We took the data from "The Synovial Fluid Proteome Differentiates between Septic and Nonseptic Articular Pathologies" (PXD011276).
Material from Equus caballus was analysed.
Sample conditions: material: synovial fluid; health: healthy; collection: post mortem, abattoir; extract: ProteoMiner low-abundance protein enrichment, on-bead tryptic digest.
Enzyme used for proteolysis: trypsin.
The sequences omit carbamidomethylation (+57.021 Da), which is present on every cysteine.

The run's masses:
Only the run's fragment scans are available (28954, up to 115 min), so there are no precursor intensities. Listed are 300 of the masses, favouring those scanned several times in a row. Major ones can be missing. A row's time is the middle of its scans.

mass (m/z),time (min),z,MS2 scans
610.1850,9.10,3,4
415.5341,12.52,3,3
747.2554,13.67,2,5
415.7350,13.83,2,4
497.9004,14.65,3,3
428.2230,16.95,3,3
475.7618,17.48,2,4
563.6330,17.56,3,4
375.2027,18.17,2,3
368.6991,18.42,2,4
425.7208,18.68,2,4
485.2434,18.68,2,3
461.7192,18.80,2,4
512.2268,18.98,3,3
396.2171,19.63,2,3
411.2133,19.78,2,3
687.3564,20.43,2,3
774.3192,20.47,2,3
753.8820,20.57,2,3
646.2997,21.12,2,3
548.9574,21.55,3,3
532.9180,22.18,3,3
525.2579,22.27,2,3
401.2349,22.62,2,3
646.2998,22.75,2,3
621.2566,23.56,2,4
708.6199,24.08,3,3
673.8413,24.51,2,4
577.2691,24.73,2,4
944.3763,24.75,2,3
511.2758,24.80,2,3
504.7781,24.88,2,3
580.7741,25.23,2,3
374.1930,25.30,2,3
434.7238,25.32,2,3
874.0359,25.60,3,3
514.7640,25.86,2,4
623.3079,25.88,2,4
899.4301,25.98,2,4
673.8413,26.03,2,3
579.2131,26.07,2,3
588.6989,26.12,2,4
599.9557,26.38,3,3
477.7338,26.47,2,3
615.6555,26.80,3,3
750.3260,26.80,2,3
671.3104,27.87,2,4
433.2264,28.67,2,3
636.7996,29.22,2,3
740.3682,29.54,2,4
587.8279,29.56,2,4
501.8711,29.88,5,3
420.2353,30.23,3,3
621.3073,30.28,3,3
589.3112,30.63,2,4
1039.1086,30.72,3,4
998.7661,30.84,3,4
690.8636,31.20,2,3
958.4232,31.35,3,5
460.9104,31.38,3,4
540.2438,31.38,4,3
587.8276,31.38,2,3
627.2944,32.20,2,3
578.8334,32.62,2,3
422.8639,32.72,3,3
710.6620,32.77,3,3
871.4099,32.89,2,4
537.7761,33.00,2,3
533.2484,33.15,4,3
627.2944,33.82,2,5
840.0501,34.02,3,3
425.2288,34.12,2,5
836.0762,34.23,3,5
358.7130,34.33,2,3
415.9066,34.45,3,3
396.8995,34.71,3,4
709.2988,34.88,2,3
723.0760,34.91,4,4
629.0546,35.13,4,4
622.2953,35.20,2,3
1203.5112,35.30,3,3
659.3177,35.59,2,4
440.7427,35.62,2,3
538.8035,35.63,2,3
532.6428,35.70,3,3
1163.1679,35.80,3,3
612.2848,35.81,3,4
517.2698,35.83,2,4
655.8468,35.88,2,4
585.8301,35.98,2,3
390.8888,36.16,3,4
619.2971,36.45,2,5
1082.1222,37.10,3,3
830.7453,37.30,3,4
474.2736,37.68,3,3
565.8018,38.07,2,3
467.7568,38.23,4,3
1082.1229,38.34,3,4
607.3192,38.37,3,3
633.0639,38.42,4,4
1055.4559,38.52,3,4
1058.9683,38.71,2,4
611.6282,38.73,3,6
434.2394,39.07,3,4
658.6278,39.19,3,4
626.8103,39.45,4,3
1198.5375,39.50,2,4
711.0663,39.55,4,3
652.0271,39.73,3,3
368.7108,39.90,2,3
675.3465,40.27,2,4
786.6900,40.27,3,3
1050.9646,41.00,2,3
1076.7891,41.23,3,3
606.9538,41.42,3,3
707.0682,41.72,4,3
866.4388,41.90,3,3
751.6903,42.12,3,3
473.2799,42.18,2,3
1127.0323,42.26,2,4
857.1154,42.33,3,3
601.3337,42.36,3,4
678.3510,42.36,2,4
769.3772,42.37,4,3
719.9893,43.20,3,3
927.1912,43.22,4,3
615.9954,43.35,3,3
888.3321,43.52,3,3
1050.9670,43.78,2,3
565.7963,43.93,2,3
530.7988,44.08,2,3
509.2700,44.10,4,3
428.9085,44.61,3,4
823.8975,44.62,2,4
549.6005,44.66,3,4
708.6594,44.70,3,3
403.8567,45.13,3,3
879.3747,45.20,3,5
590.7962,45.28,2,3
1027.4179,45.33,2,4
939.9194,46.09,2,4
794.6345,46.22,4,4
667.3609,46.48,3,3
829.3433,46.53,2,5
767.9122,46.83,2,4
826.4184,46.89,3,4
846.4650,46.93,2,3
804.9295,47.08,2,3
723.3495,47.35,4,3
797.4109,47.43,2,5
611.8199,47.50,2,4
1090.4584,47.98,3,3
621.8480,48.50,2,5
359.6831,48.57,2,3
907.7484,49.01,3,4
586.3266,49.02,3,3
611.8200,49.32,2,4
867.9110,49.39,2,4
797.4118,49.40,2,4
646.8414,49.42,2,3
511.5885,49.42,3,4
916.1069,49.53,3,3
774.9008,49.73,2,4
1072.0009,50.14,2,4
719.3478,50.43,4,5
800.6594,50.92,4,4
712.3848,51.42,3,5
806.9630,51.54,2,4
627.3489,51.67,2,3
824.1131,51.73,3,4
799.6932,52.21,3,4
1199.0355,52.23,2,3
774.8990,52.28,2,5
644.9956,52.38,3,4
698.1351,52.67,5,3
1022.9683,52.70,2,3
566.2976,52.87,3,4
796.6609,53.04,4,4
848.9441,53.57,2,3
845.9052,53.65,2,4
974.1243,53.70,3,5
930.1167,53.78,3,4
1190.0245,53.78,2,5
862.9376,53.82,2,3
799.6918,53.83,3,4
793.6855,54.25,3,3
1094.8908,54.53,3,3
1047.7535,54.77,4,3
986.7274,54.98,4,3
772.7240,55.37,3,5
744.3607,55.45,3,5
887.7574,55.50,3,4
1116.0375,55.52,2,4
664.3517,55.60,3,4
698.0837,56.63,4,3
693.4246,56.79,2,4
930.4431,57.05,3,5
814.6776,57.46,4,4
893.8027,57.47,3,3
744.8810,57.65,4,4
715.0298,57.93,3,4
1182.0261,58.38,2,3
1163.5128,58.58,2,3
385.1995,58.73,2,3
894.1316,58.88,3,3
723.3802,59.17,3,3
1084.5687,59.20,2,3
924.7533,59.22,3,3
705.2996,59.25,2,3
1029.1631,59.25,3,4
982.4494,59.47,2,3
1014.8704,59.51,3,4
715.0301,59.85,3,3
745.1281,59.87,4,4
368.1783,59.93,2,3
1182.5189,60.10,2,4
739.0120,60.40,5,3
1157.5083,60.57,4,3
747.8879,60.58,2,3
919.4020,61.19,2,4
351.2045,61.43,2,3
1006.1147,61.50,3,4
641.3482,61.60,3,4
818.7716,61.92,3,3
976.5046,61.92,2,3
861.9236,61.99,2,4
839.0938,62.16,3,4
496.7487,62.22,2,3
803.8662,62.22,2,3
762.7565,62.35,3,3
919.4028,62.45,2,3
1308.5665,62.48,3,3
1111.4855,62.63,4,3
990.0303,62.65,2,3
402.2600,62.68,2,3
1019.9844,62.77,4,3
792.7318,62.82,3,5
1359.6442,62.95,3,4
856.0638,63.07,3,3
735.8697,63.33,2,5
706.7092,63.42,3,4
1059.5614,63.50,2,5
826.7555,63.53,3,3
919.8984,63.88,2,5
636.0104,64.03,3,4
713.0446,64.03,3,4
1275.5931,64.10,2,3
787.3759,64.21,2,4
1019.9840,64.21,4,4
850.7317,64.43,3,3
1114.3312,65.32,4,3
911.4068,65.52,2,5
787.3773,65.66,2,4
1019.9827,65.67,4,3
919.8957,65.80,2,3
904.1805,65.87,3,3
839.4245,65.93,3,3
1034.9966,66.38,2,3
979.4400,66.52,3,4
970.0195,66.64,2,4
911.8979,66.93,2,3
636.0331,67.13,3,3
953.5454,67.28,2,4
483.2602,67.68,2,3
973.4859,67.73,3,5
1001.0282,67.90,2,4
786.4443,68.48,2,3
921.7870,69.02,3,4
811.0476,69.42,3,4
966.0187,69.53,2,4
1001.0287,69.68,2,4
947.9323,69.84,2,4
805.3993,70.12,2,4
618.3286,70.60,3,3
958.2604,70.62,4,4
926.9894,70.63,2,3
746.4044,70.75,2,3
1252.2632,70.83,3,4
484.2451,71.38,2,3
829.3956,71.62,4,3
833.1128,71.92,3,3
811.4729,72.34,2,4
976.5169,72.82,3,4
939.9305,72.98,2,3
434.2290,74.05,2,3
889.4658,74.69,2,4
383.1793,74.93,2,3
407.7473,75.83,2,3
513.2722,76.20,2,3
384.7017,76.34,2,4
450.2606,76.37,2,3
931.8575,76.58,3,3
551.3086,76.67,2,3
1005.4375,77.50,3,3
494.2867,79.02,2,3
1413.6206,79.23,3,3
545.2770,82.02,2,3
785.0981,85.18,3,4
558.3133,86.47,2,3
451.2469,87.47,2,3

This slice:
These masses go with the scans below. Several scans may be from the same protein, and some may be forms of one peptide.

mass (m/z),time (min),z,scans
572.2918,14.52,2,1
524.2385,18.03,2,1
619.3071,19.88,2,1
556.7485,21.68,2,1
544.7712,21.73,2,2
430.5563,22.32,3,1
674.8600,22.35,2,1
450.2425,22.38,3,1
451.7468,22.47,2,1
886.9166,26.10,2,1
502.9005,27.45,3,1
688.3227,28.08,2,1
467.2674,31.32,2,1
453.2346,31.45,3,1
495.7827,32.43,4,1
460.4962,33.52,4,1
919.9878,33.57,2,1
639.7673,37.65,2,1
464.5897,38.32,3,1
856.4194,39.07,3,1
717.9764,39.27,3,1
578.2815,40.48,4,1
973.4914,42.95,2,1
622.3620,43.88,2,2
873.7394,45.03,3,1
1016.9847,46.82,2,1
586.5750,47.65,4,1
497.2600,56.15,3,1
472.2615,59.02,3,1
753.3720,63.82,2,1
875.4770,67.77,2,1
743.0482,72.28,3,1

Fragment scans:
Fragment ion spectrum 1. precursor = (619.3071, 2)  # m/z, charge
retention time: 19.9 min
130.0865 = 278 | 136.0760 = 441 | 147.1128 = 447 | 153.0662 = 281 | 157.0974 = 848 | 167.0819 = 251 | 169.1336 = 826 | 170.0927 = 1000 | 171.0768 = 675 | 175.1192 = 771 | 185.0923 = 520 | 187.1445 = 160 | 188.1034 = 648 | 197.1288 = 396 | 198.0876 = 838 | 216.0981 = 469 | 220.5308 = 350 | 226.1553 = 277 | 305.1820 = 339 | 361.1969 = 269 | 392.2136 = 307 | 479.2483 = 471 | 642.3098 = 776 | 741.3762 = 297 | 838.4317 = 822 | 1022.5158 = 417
Matched peaks:
157.0974 int(SP-CO)
198.0876 b2-H2O
169.1336 int(PV-CO)
838.4317 y8
642.3098 y6
188.1034 a2
185.0923 int(SP)
479.2483 y5
216.0981 b2
147.1128 y1
136.0760 immonium Y
1022.5158 y10
197.1288 int(PV)
305.1820 y3
392.2136 y4
741.3762 y7
130.0865 y1-NH3
167.0819 int(SP-H2O)
Shortlist:
  QSPSPVYSSSAK	99%
From: Paxillin (PXN, A0A3Q2ICH4)

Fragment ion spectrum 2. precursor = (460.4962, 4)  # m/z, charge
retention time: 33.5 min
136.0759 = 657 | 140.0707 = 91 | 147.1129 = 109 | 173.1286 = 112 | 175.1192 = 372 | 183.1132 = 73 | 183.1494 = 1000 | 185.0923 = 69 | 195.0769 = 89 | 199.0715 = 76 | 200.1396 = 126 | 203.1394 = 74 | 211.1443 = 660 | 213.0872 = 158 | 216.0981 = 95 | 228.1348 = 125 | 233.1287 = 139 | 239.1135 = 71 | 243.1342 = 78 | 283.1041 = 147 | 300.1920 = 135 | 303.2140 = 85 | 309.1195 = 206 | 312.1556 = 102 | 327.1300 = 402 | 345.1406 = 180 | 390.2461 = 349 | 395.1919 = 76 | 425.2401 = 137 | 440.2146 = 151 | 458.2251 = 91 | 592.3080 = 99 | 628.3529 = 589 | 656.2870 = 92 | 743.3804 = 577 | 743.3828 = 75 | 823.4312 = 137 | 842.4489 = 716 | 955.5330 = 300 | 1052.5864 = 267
Matched peaks:
183.1494 int(LP-CO)
842.4489 y7
211.1443 int(LP)
628.3529 y5
743.3804 y6
327.1300 b3-H2O
175.1192 y1
390.2461 y3
955.5330 y8
1052.5864 y9
345.1406 b3
213.0872 b2-H2O
440.2146 b4-H2O
425.2401 int(PLVD)
200.1396 int(NL-CO)
228.1348 int(NL)
216.0981 int(TN)
656.2870 b6-H2O
458.2251 b4
303.2140 y2
243.1342 int(LE)
239.1135 int(TH)
Shortlist:
  ETNLESLPLVDTHSKR	99%
From: Vimentin (VIM, F7B5C4)

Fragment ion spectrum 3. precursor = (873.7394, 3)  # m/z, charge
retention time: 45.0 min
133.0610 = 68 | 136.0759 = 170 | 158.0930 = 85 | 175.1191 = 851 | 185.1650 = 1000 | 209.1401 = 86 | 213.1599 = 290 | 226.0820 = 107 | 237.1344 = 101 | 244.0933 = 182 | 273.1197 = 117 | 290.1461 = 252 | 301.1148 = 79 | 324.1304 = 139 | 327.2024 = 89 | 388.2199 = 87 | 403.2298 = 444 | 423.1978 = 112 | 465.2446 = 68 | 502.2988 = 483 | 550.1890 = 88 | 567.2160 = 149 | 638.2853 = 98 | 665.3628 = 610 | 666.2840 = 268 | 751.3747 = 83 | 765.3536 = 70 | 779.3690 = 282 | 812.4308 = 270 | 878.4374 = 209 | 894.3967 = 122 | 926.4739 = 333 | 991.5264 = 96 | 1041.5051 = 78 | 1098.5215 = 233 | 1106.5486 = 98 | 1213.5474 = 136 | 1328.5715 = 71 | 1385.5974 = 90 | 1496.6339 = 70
Matched peaks:
185.1650 a2
175.1191 y1
665.3628 y5
502.2988 y4
403.2298 y3
926.4739 y7
213.1599 b2
779.3690 b7
812.4308 y6
290.1461 y2
1098.5215 y9
878.4374 b8
244.0933 int(NE)
136.0759 immonium Y
324.1304 int(GEH)
1213.5474 y10
273.1197 y2-NH3
423.1978 int(GEHV)
226.0820 int(NE-H2O)
237.1344 int(HV)
1106.5486 b10
991.5264 b9
1385.5974 y12
327.2024 b3
209.1401 int(HV-CO)
158.0930 y1-NH3
751.3747 a7
301.1148 int(NEG)
1041.5051 y8
1328.5715 y11
1496.6339 y13-NH3
465.2446 int(HVID)
Shortlist:
  LVNEGEHVIDQGDDGDNFYVIDR	99%
From: Protein kinase cAMP-dependent type II regulatory subunit beta (PRKAR2B, A0A9L0TB81)

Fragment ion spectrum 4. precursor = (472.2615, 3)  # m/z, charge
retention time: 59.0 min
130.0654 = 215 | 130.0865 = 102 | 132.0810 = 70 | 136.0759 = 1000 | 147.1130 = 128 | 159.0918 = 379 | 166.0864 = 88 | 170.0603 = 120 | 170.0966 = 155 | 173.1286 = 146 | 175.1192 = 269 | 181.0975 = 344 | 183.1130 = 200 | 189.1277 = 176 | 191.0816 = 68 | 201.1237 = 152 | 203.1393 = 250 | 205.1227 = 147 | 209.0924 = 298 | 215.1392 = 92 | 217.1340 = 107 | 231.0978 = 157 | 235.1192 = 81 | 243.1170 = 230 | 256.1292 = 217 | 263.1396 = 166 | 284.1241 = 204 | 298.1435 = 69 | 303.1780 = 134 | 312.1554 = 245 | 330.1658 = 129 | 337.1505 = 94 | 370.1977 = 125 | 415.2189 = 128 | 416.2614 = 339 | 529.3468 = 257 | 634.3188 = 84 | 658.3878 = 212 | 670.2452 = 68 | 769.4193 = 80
Matched peaks:
159.0918 immonium W
416.2614 y3
175.1192 y1
529.3468 y4
312.1554 b3-H2O
658.3878 y5
183.1130 b2-H2O
201.1237 b2
173.1286 a2
303.1780 y2
330.1658 b3
769.4193 y6-NH3
Shortlist:
  VTEIWQELLQR	99%
From: Superoxide dismutase [Cu-Zn] (SOD3, A0A9L0SUY6)

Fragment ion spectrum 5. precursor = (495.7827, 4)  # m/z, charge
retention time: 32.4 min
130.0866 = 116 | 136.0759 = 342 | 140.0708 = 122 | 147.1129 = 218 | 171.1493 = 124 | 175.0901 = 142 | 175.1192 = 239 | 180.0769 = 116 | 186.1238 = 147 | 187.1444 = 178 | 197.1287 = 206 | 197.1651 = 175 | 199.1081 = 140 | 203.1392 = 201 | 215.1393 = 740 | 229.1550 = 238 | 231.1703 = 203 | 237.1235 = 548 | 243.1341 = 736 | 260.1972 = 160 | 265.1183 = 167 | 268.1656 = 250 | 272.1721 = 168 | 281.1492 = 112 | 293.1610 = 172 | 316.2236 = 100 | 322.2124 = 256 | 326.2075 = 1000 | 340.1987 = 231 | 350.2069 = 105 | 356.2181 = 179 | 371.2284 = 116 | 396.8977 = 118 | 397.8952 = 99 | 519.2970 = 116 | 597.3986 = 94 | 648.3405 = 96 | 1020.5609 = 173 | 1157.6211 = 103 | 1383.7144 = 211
Matched peaks:
136.0759 immonium Y
175.1192 y1
1383.7144 y11
1020.5609 y8
272.1721 y2
371.2284 b3
1157.6211 y9
597.3986 b5
Shortlist:
  KLELLPEHTQLSYRPR	90%
From: Neutrophil cytosol factor 2 (NCF2, F6T8Y6)

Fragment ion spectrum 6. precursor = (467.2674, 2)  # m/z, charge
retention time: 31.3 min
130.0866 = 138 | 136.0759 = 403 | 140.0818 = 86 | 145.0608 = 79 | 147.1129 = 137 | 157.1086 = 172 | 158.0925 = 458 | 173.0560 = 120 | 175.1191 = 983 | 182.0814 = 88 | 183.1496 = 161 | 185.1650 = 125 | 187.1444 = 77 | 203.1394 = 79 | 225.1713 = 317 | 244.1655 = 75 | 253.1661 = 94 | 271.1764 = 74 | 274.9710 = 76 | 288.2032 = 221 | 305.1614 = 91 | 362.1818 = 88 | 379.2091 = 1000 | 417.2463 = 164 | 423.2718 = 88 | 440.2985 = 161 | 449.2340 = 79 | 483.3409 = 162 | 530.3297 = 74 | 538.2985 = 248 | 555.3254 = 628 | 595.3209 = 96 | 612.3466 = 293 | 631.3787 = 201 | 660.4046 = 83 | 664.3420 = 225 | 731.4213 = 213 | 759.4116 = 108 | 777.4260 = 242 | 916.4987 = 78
Matched peaks:
379.2091 y3
175.1191 y1
555.3254 b5
158.0925 y1-NH3
612.3466 b6
538.2985 b5-NH3
777.4260 y7
664.3420 y6
731.4213 a7
157.1086 y1-H2O
440.2985 b4
173.0560 int(DG)
759.4116 b7
595.3209 b6-NH3
253.1661 b2-NH3
305.1614 y2-NH3
362.1818 y3-NH3
423.2718 b4-NH3
145.0608 int(DG-CO)
Shortlist:
  RLGLDGFR	99%
From: lysozyme (LYZ, F7CU94)

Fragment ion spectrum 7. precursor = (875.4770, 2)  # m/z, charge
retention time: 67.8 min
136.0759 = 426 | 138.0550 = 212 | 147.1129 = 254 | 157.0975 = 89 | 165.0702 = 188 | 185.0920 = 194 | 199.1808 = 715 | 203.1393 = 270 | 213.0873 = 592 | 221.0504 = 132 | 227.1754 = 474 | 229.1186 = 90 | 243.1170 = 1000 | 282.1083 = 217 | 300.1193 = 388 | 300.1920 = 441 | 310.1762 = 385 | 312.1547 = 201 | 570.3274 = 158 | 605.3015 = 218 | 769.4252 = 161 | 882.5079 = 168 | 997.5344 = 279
Matched peaks:
199.1808 a2
213.0873 int(PD)
227.1754 b2
136.0759 immonium Y
300.1193 int(SPD)
310.1762 y2
997.5344 y8
147.1129 y1
282.1083 int(SPD-H2O)
312.1547 int(PDV)
185.0920 int(SP)
882.5079 y7
769.4252 y6
570.3274 y4
229.1186 int(DI)
157.0975 int(SP-CO)
Shortlist:
  LLSPDVQDIAQFLYK	99%
From: Cytohesin 4 (CYTH4, F6RLV7)

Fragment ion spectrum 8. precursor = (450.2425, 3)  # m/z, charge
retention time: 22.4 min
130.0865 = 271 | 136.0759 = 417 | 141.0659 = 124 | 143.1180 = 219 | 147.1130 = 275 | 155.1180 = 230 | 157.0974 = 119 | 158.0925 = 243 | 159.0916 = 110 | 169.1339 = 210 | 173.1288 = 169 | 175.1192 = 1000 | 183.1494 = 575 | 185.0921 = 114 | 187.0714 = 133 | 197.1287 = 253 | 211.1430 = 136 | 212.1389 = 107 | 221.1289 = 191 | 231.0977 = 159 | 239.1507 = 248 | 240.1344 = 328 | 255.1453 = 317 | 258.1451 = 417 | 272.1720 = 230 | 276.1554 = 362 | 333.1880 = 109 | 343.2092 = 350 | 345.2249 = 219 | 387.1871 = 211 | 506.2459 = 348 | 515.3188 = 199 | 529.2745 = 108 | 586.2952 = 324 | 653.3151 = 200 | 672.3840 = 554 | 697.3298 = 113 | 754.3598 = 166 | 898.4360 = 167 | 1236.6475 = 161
Matched peaks:
258.1451 y2-H2O
276.1554 y2
506.2459 y4
240.1344 b2-NH3
147.1130 y1
130.0865 y1-NH3
239.1507 b2-H2O
387.1871 y3-H2O
653.3151 y5
754.3598 y6
Shortlist:
  QKPIQTFTEEK	99%
From: Tropomodulin 3 (TMOD3, F6PZY1)

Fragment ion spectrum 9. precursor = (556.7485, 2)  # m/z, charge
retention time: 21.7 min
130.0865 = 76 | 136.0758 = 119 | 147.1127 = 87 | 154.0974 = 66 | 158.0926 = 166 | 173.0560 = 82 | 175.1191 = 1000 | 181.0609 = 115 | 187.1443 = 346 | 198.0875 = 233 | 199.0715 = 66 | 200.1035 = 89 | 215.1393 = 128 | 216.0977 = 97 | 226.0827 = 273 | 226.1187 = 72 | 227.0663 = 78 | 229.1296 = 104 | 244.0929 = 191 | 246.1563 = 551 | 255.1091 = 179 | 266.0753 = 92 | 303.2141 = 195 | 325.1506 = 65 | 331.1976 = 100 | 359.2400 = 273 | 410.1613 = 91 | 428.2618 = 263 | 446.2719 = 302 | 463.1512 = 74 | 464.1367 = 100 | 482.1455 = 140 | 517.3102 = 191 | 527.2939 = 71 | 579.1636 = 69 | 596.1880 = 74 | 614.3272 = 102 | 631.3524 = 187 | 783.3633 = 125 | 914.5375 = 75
Matched peaks:
175.1191 y1
246.1563 y2
446.2719 y4
359.2400 y3
226.0827 b2-H2O
428.2618 y4-H2O
244.0929 b2
517.3102 y5
631.3524 y6
158.0926 y1-NH3
482.1455 b4
229.1296 y2-NH3
614.3272 y6-NH3
464.1367 b4-H2O
216.0977 a2
227.0663 b2-NH3
596.1880 b5
579.1636 b5-NH3
325.1506 b3-H2O
Shortlist:
  QDVDNASLAR plus an aluminium ion in place of three protons (+23.958 Da), site not determined	90%
From: Vimentin (VIM, F7B5C4)

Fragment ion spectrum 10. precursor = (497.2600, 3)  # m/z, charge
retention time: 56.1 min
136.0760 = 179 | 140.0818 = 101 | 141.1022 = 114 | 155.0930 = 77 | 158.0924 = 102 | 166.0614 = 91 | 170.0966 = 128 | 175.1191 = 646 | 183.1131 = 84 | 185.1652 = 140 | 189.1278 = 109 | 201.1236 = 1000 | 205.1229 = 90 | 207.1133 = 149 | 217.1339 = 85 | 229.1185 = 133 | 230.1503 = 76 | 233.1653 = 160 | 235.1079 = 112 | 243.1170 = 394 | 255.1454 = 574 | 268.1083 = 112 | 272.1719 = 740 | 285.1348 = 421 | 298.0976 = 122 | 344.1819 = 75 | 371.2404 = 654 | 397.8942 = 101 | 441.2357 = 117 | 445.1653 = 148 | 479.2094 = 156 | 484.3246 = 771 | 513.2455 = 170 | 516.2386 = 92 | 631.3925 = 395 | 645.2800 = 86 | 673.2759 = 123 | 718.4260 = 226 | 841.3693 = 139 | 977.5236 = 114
Matched peaks:
201.1236 a2
484.3246 y4
272.1719 y2
371.2404 y3
175.1191 y1
255.1454 y2-NH3
285.1348 int(FH)
631.3925 y5
718.4260 y6
513.2455 b4
207.1133 int(SF-CO)
445.1653 int(FHC)
841.3693 b7-H2O
229.1185 b2
673.2759 b5
298.0976 int(HC)
977.5236 y8
235.1079 int(SF)
158.0924 y1-NH3
645.2800 a5
Shortlist:
  DLFHCVSFIVPR	99%
From: Alpha-2-macroglobulin (A2M, F6RI47)

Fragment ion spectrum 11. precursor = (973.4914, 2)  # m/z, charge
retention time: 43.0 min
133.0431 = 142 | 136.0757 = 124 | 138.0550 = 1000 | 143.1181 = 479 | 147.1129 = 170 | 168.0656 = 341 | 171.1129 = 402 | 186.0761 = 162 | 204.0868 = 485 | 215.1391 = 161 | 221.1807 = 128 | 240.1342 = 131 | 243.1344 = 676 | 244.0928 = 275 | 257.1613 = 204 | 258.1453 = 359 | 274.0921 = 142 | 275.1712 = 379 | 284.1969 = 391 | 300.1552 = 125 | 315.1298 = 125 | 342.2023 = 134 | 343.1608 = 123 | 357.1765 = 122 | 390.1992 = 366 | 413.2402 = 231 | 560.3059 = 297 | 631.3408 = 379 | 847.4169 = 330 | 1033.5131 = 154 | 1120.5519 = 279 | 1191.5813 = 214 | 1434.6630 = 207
Matched peaks:
243.1344 int(LE)
143.1181 a2
171.1129 b2
284.1969 b3
631.3408 y6
275.1712 y2
390.1992 y3
258.1453 y2-NH3
847.4169 y8
560.3059 y5
1120.5519 y11
244.0928 int(NE)
413.2402 b4
1191.5813 y12
1434.6630 y14
257.1613 y2-H2O
147.1129 y1
215.1391 int(LE-CO)
1033.5131 y10
342.2023 int(LEV)
315.1298 int(NEA)
343.1608 int(EVN)
357.1765 int(IDQ)
Shortlist:
  GILEVNEASSVSEAGIDQK	99%
From: Myeloid cell nuclear differentiation antigen (MNDA, A0A9L0S3Z2)

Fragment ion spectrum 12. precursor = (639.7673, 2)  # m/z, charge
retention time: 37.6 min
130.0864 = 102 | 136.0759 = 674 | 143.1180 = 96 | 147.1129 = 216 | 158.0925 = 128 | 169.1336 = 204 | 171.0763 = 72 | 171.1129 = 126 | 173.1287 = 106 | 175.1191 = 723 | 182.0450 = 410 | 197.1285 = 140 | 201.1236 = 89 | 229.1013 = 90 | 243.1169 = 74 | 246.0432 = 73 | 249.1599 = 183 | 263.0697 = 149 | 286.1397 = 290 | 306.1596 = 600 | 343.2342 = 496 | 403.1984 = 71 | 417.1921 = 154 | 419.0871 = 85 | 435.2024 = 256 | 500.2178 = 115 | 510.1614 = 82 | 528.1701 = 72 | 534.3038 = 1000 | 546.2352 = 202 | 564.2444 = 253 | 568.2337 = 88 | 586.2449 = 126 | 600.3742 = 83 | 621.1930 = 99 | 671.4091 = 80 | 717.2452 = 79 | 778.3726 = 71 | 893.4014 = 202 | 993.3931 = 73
Matched peaks:
175.1191 y1
136.0759 immonium Y
306.1596 y2
286.1397 b3
435.2024 y3
564.2444 y4
546.2352 y4-H2O
417.1921 y3-H2O
158.0925 y1-NH3
171.1129 b2
143.1180 a2
717.2452 y5
993.3931 y7
Shortlist:
  LGDLYEEEMR and an aluminium ion in place of three protons (+23.958 Da), position not fixed by the fragments	90%
From: Vimentin (VIM, F7B5C4)

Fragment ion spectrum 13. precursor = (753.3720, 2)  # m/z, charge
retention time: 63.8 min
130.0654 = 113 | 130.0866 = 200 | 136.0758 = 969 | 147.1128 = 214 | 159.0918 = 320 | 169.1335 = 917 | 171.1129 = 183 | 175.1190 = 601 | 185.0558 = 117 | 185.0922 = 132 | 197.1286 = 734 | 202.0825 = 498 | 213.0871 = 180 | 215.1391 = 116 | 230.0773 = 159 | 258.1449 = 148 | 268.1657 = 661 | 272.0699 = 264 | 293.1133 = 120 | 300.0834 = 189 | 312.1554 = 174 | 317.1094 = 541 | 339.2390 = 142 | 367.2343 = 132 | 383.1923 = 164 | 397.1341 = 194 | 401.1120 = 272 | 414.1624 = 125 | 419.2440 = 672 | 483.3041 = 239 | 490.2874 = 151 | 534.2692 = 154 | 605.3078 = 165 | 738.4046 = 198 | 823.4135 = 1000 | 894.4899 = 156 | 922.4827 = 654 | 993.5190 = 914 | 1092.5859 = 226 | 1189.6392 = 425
Matched peaks:
823.4135 y7
169.1335 int(PV-CO)
993.5190 y9
197.1286 int(PV)
419.2440 y3
268.1657 int(PVA)
922.4827 y8
175.1190 y1
317.1094 b3
202.0825 b2
1189.6392 y11
1092.5859 y10
397.1341 b4-NH3
300.0834 b3-NH3
171.1129 int(VA)
213.0871 int(DP)
312.1554 int(DPV)
605.3078 y5
383.1923 int(DPVA)
230.0773 int(ND)
534.2692 y4
185.0922 int(DP-CO)
367.2343 int(PVAV)
414.1624 b4
185.0558 b2-NH3
Shortlist:
  SNDPVAVAFADMLR	99%
From: Tropomodulin 3 (TMOD3, F6PZY1)

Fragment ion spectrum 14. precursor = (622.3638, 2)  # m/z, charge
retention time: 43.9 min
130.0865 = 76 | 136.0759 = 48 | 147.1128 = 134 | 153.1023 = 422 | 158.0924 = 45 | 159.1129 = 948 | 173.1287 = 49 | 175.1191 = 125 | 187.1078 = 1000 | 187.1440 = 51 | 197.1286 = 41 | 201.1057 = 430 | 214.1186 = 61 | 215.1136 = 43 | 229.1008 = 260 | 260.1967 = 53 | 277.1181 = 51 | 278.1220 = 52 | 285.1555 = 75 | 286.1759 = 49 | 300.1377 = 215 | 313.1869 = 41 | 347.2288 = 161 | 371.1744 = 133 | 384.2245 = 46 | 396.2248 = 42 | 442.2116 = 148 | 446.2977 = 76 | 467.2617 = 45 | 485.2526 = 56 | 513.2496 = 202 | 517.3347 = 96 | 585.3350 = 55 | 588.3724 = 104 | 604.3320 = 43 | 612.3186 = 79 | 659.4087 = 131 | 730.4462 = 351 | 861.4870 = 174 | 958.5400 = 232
Matched peaks:
187.1078 b2
159.1129 a2
347.2288 y3
147.1128 y1
130.0865 y1-NH3
260.1967 y2
286.1759 b3
604.3320 y5
Shortlist:
  VSVLLGAQESLK	90%
From: Dynein axonemal heavy chain 5 (DNAH5, F6T784)

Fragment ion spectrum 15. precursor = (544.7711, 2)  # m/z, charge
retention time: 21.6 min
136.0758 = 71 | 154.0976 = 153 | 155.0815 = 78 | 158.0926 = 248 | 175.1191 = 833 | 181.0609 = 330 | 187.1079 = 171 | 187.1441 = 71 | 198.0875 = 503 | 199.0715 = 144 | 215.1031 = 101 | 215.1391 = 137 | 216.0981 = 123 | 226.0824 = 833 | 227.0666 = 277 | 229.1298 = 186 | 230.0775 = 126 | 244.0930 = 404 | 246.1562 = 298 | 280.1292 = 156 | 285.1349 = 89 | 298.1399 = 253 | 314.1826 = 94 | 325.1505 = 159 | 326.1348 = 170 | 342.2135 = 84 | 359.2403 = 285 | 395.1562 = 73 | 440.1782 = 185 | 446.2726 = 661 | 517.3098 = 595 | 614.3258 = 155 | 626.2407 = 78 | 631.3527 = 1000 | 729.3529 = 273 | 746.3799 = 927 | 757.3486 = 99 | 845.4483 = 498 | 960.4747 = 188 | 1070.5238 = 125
Compared with scan 9, this peptide measures about 23.95 Da lighter. Recurring here: scan 9's b2, y1, y2, y3, y4, y5 and y6.
Matched peaks:
631.3527 y6
746.3799 y7
175.1191 y1
226.0824 b2-H2O
446.2726 y4
517.3098 y5
845.4483 y8
244.0930 b2
246.1562 y2
359.2403 y3
227.0666 b2-NH3
729.3529 y7-NH3
158.0926 y1-NH3
960.4747 y9
229.1298 y2-NH3
440.1782 b4-H2O
187.1079 int(DV-CO)
326.1348 b3-NH3
325.1505 b3-H2O
614.3258 y6-NH3
230.0775 int(DN)
216.0981 a2
215.1031 int(DV)
342.2135 y3-NH3
626.2407 b6-NH3
Shortlist:
  QDVDNASLAR	99%
From: Vimentin (VIM, F7B5C4)

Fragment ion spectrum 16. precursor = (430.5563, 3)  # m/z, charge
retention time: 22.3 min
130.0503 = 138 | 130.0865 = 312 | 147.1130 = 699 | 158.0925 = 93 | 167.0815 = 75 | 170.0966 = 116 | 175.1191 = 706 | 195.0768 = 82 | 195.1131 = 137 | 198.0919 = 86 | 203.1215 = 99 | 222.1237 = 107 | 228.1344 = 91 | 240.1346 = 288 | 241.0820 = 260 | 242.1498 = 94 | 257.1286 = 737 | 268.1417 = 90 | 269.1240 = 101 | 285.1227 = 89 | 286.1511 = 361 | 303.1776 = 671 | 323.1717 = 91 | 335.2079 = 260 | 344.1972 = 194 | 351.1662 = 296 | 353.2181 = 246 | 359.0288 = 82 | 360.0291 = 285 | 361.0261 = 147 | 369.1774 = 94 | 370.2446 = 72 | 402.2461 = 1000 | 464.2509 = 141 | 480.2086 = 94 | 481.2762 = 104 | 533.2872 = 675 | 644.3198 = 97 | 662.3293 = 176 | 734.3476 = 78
Matched peaks:
402.2461 y3
175.1191 y1
533.2872 y4
303.1776 y2
286.1511 y2-NH3
240.1346 b2-H2O
353.2181 b3-H2O
662.3293 y5
481.2762 b4-H2O
644.3198 y5-H2O
242.1498 int(LQ)
158.0925 y1-NH3
228.1344 int(VQ)
370.2446 int(KLQ)
Shortlist:
  EKLQEEMVQR	99%
From: Vimentin (VIM, F7B5C4)

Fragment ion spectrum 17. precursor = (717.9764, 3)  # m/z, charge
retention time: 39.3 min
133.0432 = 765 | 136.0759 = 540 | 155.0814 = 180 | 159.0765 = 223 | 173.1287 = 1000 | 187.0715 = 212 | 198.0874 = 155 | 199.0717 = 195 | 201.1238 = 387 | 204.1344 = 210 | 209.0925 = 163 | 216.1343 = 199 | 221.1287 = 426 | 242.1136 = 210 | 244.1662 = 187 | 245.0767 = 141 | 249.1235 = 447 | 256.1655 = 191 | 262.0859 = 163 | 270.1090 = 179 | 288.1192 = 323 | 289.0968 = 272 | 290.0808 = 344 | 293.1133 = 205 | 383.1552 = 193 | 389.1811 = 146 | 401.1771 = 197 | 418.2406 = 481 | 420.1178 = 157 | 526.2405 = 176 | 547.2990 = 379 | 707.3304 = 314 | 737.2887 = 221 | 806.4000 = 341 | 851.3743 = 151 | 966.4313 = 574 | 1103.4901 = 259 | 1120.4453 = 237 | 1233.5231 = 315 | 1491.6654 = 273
Matched peaks: nothing assigned
Shortlist: unassigned

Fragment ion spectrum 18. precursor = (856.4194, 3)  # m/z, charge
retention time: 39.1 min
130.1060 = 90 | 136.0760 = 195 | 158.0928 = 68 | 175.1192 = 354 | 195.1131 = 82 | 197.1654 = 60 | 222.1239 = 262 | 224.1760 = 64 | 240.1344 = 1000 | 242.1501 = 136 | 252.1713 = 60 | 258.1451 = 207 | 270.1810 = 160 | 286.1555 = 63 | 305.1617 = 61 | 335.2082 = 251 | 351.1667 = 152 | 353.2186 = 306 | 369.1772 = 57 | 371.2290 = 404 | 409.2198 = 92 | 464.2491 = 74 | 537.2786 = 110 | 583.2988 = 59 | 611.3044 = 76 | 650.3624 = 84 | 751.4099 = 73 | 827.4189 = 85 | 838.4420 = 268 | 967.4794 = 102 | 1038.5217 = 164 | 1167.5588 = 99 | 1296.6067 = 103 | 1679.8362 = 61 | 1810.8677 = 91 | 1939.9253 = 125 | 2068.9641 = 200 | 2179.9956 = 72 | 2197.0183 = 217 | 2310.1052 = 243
Compared with scan 16, the neutral mass is about 1277.59 Da heavier. Shared peaks include scan 16's y1. Shifted by that mass: scan 16's y3 to 1679.8362 (y14 here), y4 to 1810.8677 (y15 here), y5 to 1939.9253 (y16 here).
Matched peaks:
240.1344 b2-H2O
371.2290 b3
175.1192 y1
353.2186 b3-H2O
838.4420 y7
2310.1052 y19
2197.0183 y18
258.1451 b2
2068.9641 y17
1038.5217 y9
242.1501 int(LQ)
1939.9253 y16
537.2786 y4
1296.6067 y11
967.4794 y8
1167.5588 y10
409.2198 y3
1810.8677 y15
650.3624 y5
611.3044 b5-NH3
751.4099 y6
2179.9956 y18-NH3
158.0928 y1-NH3
1679.8362 y14
305.1617 y2-NH3
Shortlist:
  EKLQEEMVQREEAESTLQSFR	99%
From: Vimentin (VIM, F7B5C4)

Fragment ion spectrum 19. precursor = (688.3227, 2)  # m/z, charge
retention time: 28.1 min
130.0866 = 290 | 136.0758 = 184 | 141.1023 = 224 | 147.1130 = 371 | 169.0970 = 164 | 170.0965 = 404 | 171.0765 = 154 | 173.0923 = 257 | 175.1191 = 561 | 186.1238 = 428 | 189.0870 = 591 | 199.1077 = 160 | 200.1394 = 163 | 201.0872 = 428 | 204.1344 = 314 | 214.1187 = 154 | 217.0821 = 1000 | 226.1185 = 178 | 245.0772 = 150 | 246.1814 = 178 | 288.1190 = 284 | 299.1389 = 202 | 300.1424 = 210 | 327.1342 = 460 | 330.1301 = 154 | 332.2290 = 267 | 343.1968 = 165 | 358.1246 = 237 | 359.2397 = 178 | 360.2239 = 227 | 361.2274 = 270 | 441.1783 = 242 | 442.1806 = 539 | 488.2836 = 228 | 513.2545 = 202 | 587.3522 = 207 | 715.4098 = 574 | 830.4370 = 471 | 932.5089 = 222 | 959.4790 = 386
Matched peaks:
217.0821 b2
189.0870 a2
715.4098 y7
175.1191 y1
830.4370 y8
959.4790 y9
288.1190 b3
488.2836 y4
587.3522 y5
359.2397 y3
330.1301 int(EAE)
Shortlist:
  SEAEEN(+0.98)GAVEIAR	99%
From: Protein kinase cAMP-dependent type II regulatory subunit beta (PRKAR2B, A0A9L0TB81)

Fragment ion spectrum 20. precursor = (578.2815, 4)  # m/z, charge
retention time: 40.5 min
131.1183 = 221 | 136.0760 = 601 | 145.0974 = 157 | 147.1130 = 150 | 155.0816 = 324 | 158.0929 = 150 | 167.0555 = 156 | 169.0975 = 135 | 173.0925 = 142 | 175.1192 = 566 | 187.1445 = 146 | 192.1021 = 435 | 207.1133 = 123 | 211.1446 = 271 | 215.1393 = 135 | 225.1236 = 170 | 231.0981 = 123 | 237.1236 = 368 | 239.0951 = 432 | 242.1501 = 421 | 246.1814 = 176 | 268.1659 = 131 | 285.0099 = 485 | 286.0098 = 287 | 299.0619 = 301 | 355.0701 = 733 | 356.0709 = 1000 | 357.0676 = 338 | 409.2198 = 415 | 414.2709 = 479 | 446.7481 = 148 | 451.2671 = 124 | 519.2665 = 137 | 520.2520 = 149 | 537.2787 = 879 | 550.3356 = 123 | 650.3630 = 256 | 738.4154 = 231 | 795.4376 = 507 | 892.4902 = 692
Compared with scan 18, this peptide measures about 257.14 Da lighter. Recurring here: scan 18's y1, y3, y4 and y5.
Matched peaks:
537.2787 y4
175.1192 y1
242.1501 b2
409.2198 y3
650.3630 y5
225.1236 b2-NH3
158.0929 y1-NH3
520.2520 y4-NH3
519.2665 y4-H2O
Shortlist:
  LQEEMVQREEAESTLQSFR	90%
From: Vimentin (VIM, F7B5C4)

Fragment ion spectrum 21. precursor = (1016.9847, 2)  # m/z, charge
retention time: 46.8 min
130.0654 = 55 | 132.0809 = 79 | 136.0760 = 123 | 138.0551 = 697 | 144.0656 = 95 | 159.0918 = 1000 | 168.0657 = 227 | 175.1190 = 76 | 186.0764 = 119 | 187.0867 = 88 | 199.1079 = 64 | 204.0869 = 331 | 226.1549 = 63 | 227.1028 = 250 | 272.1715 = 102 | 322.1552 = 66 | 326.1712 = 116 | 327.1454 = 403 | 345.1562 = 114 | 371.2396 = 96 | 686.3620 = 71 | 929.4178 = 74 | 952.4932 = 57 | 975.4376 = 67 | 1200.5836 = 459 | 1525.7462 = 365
Matched peaks:
159.0918 immonium W
1200.5836 y9
327.1454 b3-H2O
1525.7462 y12
227.1028 int(PE)
136.0760 immonium Y
326.1712 int(PEV)
345.1562 b3
272.1715 y2
371.2396 y3
175.1190 y1
686.3620 y5
975.4376 y7
199.1079 int(PE-CO)
226.1549 int(PK)
Shortlist:
  GTWYPEVPKCEWEVPR	99%
From: Sushi domain-containing protein (LOC106783161, F6YWC0)

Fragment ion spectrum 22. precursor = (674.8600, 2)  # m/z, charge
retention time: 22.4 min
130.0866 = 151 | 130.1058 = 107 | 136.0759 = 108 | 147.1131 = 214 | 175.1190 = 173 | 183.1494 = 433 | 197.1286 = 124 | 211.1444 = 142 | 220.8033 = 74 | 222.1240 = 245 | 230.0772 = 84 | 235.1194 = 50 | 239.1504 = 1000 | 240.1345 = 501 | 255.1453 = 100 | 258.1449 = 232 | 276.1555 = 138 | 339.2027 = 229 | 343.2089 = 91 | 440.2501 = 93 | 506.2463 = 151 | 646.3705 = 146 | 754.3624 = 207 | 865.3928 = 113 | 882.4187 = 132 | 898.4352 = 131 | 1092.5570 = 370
Same neutral mass as scan 8, in a different charge state and at about the same time. Shared peaks include scan 8's y1, y2, y4 and y6.
Matched peaks:
239.1504 b2-H2O
240.1345 b2-NH3
183.1494 int(PI-CO)
1092.5570 y9
258.1449 y2-H2O
339.2027 int(PIQ)
147.1131 y1
754.3624 y6
130.0866 y1-NH3
506.2463 y4
211.1444 int(PI)
276.1555 y2
882.4187 y7
865.3928 y7-NH3
440.2501 int(PIQT)
Shortlist:
  QKPIQTFTEEK	99%
From: Tropomodulin 3 (TMOD3, F6PZY1)

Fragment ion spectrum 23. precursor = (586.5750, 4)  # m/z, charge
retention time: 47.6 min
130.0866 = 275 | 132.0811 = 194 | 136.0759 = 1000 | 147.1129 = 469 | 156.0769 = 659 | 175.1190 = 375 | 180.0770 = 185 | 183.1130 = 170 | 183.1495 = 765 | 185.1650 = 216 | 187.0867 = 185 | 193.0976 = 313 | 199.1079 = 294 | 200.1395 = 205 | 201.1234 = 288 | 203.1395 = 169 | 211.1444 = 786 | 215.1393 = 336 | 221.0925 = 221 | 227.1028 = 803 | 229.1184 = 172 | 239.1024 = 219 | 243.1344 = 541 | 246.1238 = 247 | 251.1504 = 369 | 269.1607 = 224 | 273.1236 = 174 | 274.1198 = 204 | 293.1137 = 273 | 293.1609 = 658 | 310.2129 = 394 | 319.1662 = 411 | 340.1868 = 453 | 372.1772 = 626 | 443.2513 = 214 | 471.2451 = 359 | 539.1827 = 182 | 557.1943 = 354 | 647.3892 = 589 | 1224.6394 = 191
Matched peaks:
136.0759 immonium Y
372.1772 b3
243.1344 b2
147.1129 y1
340.1868 int(PEL)
319.1662 y5-NH3++
310.2129 int(PLV)
471.2451 b4
215.1393 a2
130.0866 y1-NH3
443.2513 a4
1224.6394 y10
Shortlist:
  IEEVPELPLVVEDKVESYKK	90%
From: Large ribosomal subunit protein uL4 (RPL4, F6VX41)

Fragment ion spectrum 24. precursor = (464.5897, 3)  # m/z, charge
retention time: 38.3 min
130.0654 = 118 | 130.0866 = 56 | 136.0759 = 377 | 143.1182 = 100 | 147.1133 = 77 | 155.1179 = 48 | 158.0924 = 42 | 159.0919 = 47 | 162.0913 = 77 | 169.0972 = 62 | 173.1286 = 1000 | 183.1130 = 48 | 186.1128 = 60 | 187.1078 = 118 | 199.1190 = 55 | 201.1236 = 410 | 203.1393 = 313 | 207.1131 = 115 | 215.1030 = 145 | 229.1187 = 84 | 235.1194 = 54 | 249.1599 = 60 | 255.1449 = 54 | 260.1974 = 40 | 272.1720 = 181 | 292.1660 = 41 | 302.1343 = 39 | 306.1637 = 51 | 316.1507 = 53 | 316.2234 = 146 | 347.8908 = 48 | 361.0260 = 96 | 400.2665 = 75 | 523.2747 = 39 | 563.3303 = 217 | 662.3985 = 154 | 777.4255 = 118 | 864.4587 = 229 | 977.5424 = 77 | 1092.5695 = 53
Matched peaks:
173.1286 a2
201.1236 b2
136.0759 immonium Y
864.4587 y7
563.3303 y4
272.1720 y2
662.3985 y5
215.1030 int(VD)
187.1078 int(VD-CO)
777.4255 y6
229.1187 int(DL)
977.5424 y8
400.2665 y3
255.1449 y2-NH3
1092.5695 y9
316.1507 int(DLS)
183.1130 b2-H2O
158.0924 y1-NH3
292.1660 int(YK)
302.1343 int(SDV)
Shortlist:
  TVVDLSDVYKPR	99%
From: Coiled-coil domain-containing protein 93 (CCDC93, F6VF38)

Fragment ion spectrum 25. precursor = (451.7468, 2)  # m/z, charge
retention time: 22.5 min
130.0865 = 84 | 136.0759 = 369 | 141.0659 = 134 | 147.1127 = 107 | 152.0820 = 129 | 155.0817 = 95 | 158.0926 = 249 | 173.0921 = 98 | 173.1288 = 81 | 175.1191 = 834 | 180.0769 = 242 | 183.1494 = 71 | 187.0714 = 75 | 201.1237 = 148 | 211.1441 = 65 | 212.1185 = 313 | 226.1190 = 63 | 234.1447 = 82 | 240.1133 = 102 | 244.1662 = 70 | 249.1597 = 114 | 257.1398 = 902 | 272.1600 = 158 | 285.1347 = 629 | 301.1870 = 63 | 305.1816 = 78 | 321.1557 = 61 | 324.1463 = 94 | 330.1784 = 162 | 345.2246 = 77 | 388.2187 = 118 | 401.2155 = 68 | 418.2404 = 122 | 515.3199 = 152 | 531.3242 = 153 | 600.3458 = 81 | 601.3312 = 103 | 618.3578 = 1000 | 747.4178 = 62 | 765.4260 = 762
Matched peaks:
618.3578 y6
257.1398 a2
175.1191 y1
765.4260 y7
285.1347 b2
158.0926 y1-NH3
330.1784 y3-NH3
272.1600 int(SLA)
531.3242 y5
201.1237 int(SL)
418.2404 y4
601.3312 y6-NH3
173.0921 int(AT)
155.0817 int(AT-H2O)
173.1288 int(SL-CO)
600.3458 y6-H2O
401.2155 y4-NH3
747.4178 y7-H2O
Shortlist:
  HFSLAATR	99%
From: Tropomodulin 3 (TMOD3, F6PZY1)

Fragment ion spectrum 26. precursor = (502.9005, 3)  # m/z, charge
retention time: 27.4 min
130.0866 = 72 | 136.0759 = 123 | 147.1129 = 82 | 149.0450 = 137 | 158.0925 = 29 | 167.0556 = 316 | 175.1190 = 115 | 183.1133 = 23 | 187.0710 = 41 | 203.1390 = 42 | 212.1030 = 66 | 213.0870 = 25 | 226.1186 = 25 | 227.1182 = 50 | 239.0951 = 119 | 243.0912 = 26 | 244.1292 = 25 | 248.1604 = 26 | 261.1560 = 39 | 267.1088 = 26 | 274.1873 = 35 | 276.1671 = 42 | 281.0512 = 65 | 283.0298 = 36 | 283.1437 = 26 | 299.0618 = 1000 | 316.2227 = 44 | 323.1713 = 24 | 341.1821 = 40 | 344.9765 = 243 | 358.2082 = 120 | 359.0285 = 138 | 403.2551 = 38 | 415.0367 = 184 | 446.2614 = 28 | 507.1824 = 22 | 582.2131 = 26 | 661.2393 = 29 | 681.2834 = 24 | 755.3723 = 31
Matched peaks:
136.0759 immonium Y
358.2082 y3
147.1129 y1
130.0866 y1-NH3
341.1821 y3-NH3
261.1560 y2
755.3723 y6
244.1292 y2-NH3
Shortlist:
  AGEEEHVYSFPNK	85%
From: Paxillin (PXN, A0A3Q2ICH4)

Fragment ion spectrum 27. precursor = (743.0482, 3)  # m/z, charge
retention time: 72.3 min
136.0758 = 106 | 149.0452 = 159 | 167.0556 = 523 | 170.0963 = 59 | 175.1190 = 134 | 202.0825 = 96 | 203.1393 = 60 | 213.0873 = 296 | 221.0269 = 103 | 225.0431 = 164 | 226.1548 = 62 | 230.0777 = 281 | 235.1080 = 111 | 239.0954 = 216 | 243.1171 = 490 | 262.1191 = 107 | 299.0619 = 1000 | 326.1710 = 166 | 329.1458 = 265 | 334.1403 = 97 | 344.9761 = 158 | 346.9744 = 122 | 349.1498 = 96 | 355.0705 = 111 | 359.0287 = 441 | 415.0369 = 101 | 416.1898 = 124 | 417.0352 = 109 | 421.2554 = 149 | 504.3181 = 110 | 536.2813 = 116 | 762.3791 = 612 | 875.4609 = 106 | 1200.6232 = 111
Matched peaks:
762.3791 y6
230.0777 b2
329.1458 b3
326.1710 int(PDL)
421.2554 y3
175.1190 y1
536.2813 y4
1200.6232 y10
875.4609 y7
202.0825 a2
Shortlist:
  NDVLDSLGVNPDLLPEDFVR	90%
From: SUMO-activating enzyme subunit 1 (SAE1, A0A3Q2HCA3)

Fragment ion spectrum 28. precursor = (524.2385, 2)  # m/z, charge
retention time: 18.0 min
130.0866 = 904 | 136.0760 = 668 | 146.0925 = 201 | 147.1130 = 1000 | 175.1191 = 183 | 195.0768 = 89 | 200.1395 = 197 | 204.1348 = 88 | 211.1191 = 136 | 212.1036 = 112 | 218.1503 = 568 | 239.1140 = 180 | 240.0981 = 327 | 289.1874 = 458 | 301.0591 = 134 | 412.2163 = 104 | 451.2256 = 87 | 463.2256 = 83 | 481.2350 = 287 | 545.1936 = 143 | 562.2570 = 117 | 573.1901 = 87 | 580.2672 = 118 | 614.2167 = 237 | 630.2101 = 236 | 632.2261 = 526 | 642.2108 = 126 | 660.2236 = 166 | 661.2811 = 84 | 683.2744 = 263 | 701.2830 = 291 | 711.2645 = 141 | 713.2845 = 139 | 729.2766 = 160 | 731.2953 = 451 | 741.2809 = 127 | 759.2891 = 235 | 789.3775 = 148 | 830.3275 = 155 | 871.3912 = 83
Matched peaks:
147.1130 y1
130.0866 y1-NH3
136.0760 immonium Y
218.1503 y2
632.2261 a5
289.1874 y3
731.2953 a6
240.0981 b2-NH3
759.2891 b6
200.1395 y2-H2O
239.1140 b2-H2O
660.2236 b5
830.3275 b7
545.1936 a4
741.2809 b6-H2O
642.2108 b5-H2O
573.1901 b4
Shortlist:
  QQYESVAAK and an aluminium ion in place of three protons (+23.958 Da), position not fixed by the fragments	90%
From: Vimentin (VIM, F7B5C4)

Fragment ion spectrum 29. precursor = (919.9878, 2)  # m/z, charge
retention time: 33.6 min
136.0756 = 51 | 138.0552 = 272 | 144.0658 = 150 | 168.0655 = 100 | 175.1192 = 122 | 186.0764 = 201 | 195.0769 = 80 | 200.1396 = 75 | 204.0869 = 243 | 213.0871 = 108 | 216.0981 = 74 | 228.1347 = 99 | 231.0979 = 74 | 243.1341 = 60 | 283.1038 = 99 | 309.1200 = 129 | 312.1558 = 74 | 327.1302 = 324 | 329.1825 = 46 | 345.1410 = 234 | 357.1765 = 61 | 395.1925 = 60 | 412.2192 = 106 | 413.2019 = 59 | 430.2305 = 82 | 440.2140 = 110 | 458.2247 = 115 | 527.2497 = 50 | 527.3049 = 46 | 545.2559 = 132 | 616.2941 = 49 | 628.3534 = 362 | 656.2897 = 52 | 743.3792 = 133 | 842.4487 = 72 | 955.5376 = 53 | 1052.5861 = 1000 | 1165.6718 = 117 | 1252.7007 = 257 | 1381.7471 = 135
Same neutral mass as scan 2, at another charge and at about the same time. The peaks in common include scan 2's b3, b4, y1, y5, y6, y7, y8 and y9.
Matched peaks:
1052.5861 y9
628.3534 y5
327.1302 b3-H2O
1252.7007 y11
345.1410 b3
1381.7471 y12
743.3792 y6
175.1192 y1
1165.6718 y10
458.2247 b4
440.2140 b4-H2O
213.0871 b2-H2O
228.1347 int(NL)
430.2305 a4
200.1396 int(NL-CO)
216.0981 int(TN)
231.0979 b2
842.4487 y7
357.1765 int(NLE)
243.1341 int(LE)
955.5376 y8
656.2897 b6-H2O
329.1825 int(TNL)
527.3049 y4
Shortlist:
  ETNLESLPLVDTHSKR	99%
From: Vimentin (VIM, F7B5C4)

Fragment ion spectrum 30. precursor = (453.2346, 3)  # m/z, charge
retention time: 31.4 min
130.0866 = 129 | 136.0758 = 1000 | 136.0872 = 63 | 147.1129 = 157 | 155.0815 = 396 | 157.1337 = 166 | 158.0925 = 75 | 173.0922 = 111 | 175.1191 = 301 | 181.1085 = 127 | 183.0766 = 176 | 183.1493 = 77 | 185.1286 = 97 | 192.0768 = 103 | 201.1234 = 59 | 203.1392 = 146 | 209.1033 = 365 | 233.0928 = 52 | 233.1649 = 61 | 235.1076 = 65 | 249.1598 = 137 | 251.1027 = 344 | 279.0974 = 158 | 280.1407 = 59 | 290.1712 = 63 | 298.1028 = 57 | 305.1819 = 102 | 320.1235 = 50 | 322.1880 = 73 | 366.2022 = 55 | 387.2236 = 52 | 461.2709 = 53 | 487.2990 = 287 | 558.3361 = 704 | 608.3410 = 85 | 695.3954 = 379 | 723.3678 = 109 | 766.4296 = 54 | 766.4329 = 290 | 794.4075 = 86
Matched peaks:
136.0758 immonium Y
558.3361 y5
695.3954 y6
209.1033 int(AH)
251.1027 int(DY-CO)
175.1191 y1
766.4329 y7
487.2990 y4
183.0766 b2-H2O
157.1337 int(IA-CO)
279.0974 int(DY)
181.1085 int(AH-CO)
173.0922 a2
185.1286 int(IA)
158.0925 y1-NH3
322.1880 int(IAH)
280.1407 int(AHA)
298.1028 b3-H2O
Shortlist:
  EADYIAHAAQLR	90%
From: Heme-binding protein 1 (HEBP1, A0A9L0RVR8)

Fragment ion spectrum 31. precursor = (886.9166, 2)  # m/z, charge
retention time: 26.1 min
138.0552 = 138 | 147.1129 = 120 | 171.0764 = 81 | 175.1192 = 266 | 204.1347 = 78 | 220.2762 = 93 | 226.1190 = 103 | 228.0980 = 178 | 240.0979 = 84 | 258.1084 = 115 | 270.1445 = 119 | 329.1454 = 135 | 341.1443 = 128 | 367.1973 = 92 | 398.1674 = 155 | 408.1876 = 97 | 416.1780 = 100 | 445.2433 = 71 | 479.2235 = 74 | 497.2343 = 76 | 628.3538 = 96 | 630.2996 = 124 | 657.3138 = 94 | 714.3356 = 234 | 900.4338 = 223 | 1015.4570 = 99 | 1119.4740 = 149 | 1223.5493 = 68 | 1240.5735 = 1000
Matched peaks:
1240.5735 y11
175.1192 y1
714.3356 y6
900.4338 y8
329.1454 b4-H2O
341.1443 int(PQD)
258.1084 b3-H2O
226.1190 int(PQ)
416.1780 b5-H2O
1015.4570 y9
657.3138 y5
171.0764 b2-H2O
1223.5493 y11-NH3
Shortlist:
  TSSASVPQDSVGPQCPR	90%
From: Paxillin (PXN, A0A3Q2ICH4)

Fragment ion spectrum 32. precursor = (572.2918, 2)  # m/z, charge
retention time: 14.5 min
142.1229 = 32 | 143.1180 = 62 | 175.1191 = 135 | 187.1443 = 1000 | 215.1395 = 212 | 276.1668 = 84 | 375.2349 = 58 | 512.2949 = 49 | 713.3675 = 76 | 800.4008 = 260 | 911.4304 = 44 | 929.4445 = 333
Matched peaks:
187.1443 a2
929.4445 y8
800.4008 y7
215.1395 b2
175.1191 y1
276.1668 y2
713.3675 y6
375.2349 y3
512.2949 y4
911.4304 y8-H2O
Shortlist:
  TLESSNHVTR	99%
From: Alpha-2-macroglobulin (A2M, F6RI47)

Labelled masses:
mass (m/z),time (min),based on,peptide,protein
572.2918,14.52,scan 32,TLESSNHVTR,A2M
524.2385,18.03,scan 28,QQYESVAAK with an aluminium ion in place of three protons (+23.958 Da) (unlocalised),VIM
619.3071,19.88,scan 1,QSPSPVYSSSAK,PXN
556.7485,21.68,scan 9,"QDVDNASLAR, carrying an aluminium ion in place of three protons (+23.958 Da) at an undetermined site",VIM
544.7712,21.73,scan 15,QDVDNASLAR,VIM
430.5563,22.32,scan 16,EKLQEEMVQR,VIM
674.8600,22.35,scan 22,QKPIQTFTEEK,TMOD3
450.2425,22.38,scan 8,QKPIQTFTEEK,TMOD3
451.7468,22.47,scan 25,HFSLAATR,TMOD3
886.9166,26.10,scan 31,TSSASVPQDSVGPQCPR,PXN
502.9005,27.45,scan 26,AGEEEHVYSFPNK,PXN
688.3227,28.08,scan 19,SEAEEN(+0.98)GAVEIAR,PRKAR2B
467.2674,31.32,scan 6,RLGLDGFR,LYZ
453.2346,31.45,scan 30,EADYIAHAAQLR,HEBP1
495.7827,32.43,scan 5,KLELLPEHTQLSYRPR,NCF2
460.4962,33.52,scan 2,ETNLESLPLVDTHSKR,VIM
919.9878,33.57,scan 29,ETNLESLPLVDTHSKR,VIM
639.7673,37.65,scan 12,"LGDLYEEEMR plus an aluminium ion in place of three protons (+23.958 Da), site not determined",VIM
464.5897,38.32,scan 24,TVVDLSDVYKPR,CCDC93
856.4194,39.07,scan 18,EKLQEEMVQREEAESTLQSFR,VIM
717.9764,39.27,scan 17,unassigned,-
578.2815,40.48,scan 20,LQEEMVQREEAESTLQSFR,VIM
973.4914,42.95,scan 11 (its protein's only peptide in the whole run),GILEVNEASSVSEAGIDQK,MNDA (rests on one peptide)
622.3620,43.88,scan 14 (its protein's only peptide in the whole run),VSVLLGAQESLK,DNAH5 (rests on one peptide)
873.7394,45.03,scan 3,LVNEGEHVIDQGDDGDNFYVIDR,PRKAR2B
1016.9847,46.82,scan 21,GTWYPEVPKCEWEVPR,Sushi domain-containing protein (F6YWC0)
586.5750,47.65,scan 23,IEEVPELPLVVEDKVESYKK,RPL4
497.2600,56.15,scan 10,DLFHCVSFIVPR,A2M
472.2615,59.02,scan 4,VTEIWQELLQR,SOD3
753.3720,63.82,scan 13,SNDPVAVAFADMLR,TMOD3
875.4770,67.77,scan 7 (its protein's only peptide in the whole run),LLSPDVQDIAQFLYK,CYTH4 (rests on one peptide)
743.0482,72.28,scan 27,NDVLDSLGVNPDLLPEDFVR,SAE1

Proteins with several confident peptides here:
- Scans 1, 26 and 31: 3 peptides of Paxillin (PXN, A0A3Q2ICH4). These scans cover residues 82-123 of its 1068 residues.
- Scans 2, 9, 12, 15, 16, 18, 20, 28 and 29: 7 peptides of Vimentin (VIM, F7B5C4). These scans cover residues 146-155, 187-217, 274-282 and 425-440 of its 471 residues.
- Scans 3 and 19: 2 peptides of Protein kinase cAMP-dependent type II regulatory subunit beta (PRKAR2B, A0A9L0TB81). These scans cover residues 175-197 and 332-344 of its 419 residues.
- Scans 8, 13, 22 and 25: 3 peptides of Tropomodulin 3 (TMOD3, F6PZY1). These scans cover residues 102-112 and 231-252 of its 371 residues.
- Scans 10 and 32: 2 peptides of Alpha-2-macroglobulin (A2M, F6RI47). These scans cover residues 82-93 and 1400-1409 of its 1476 residues.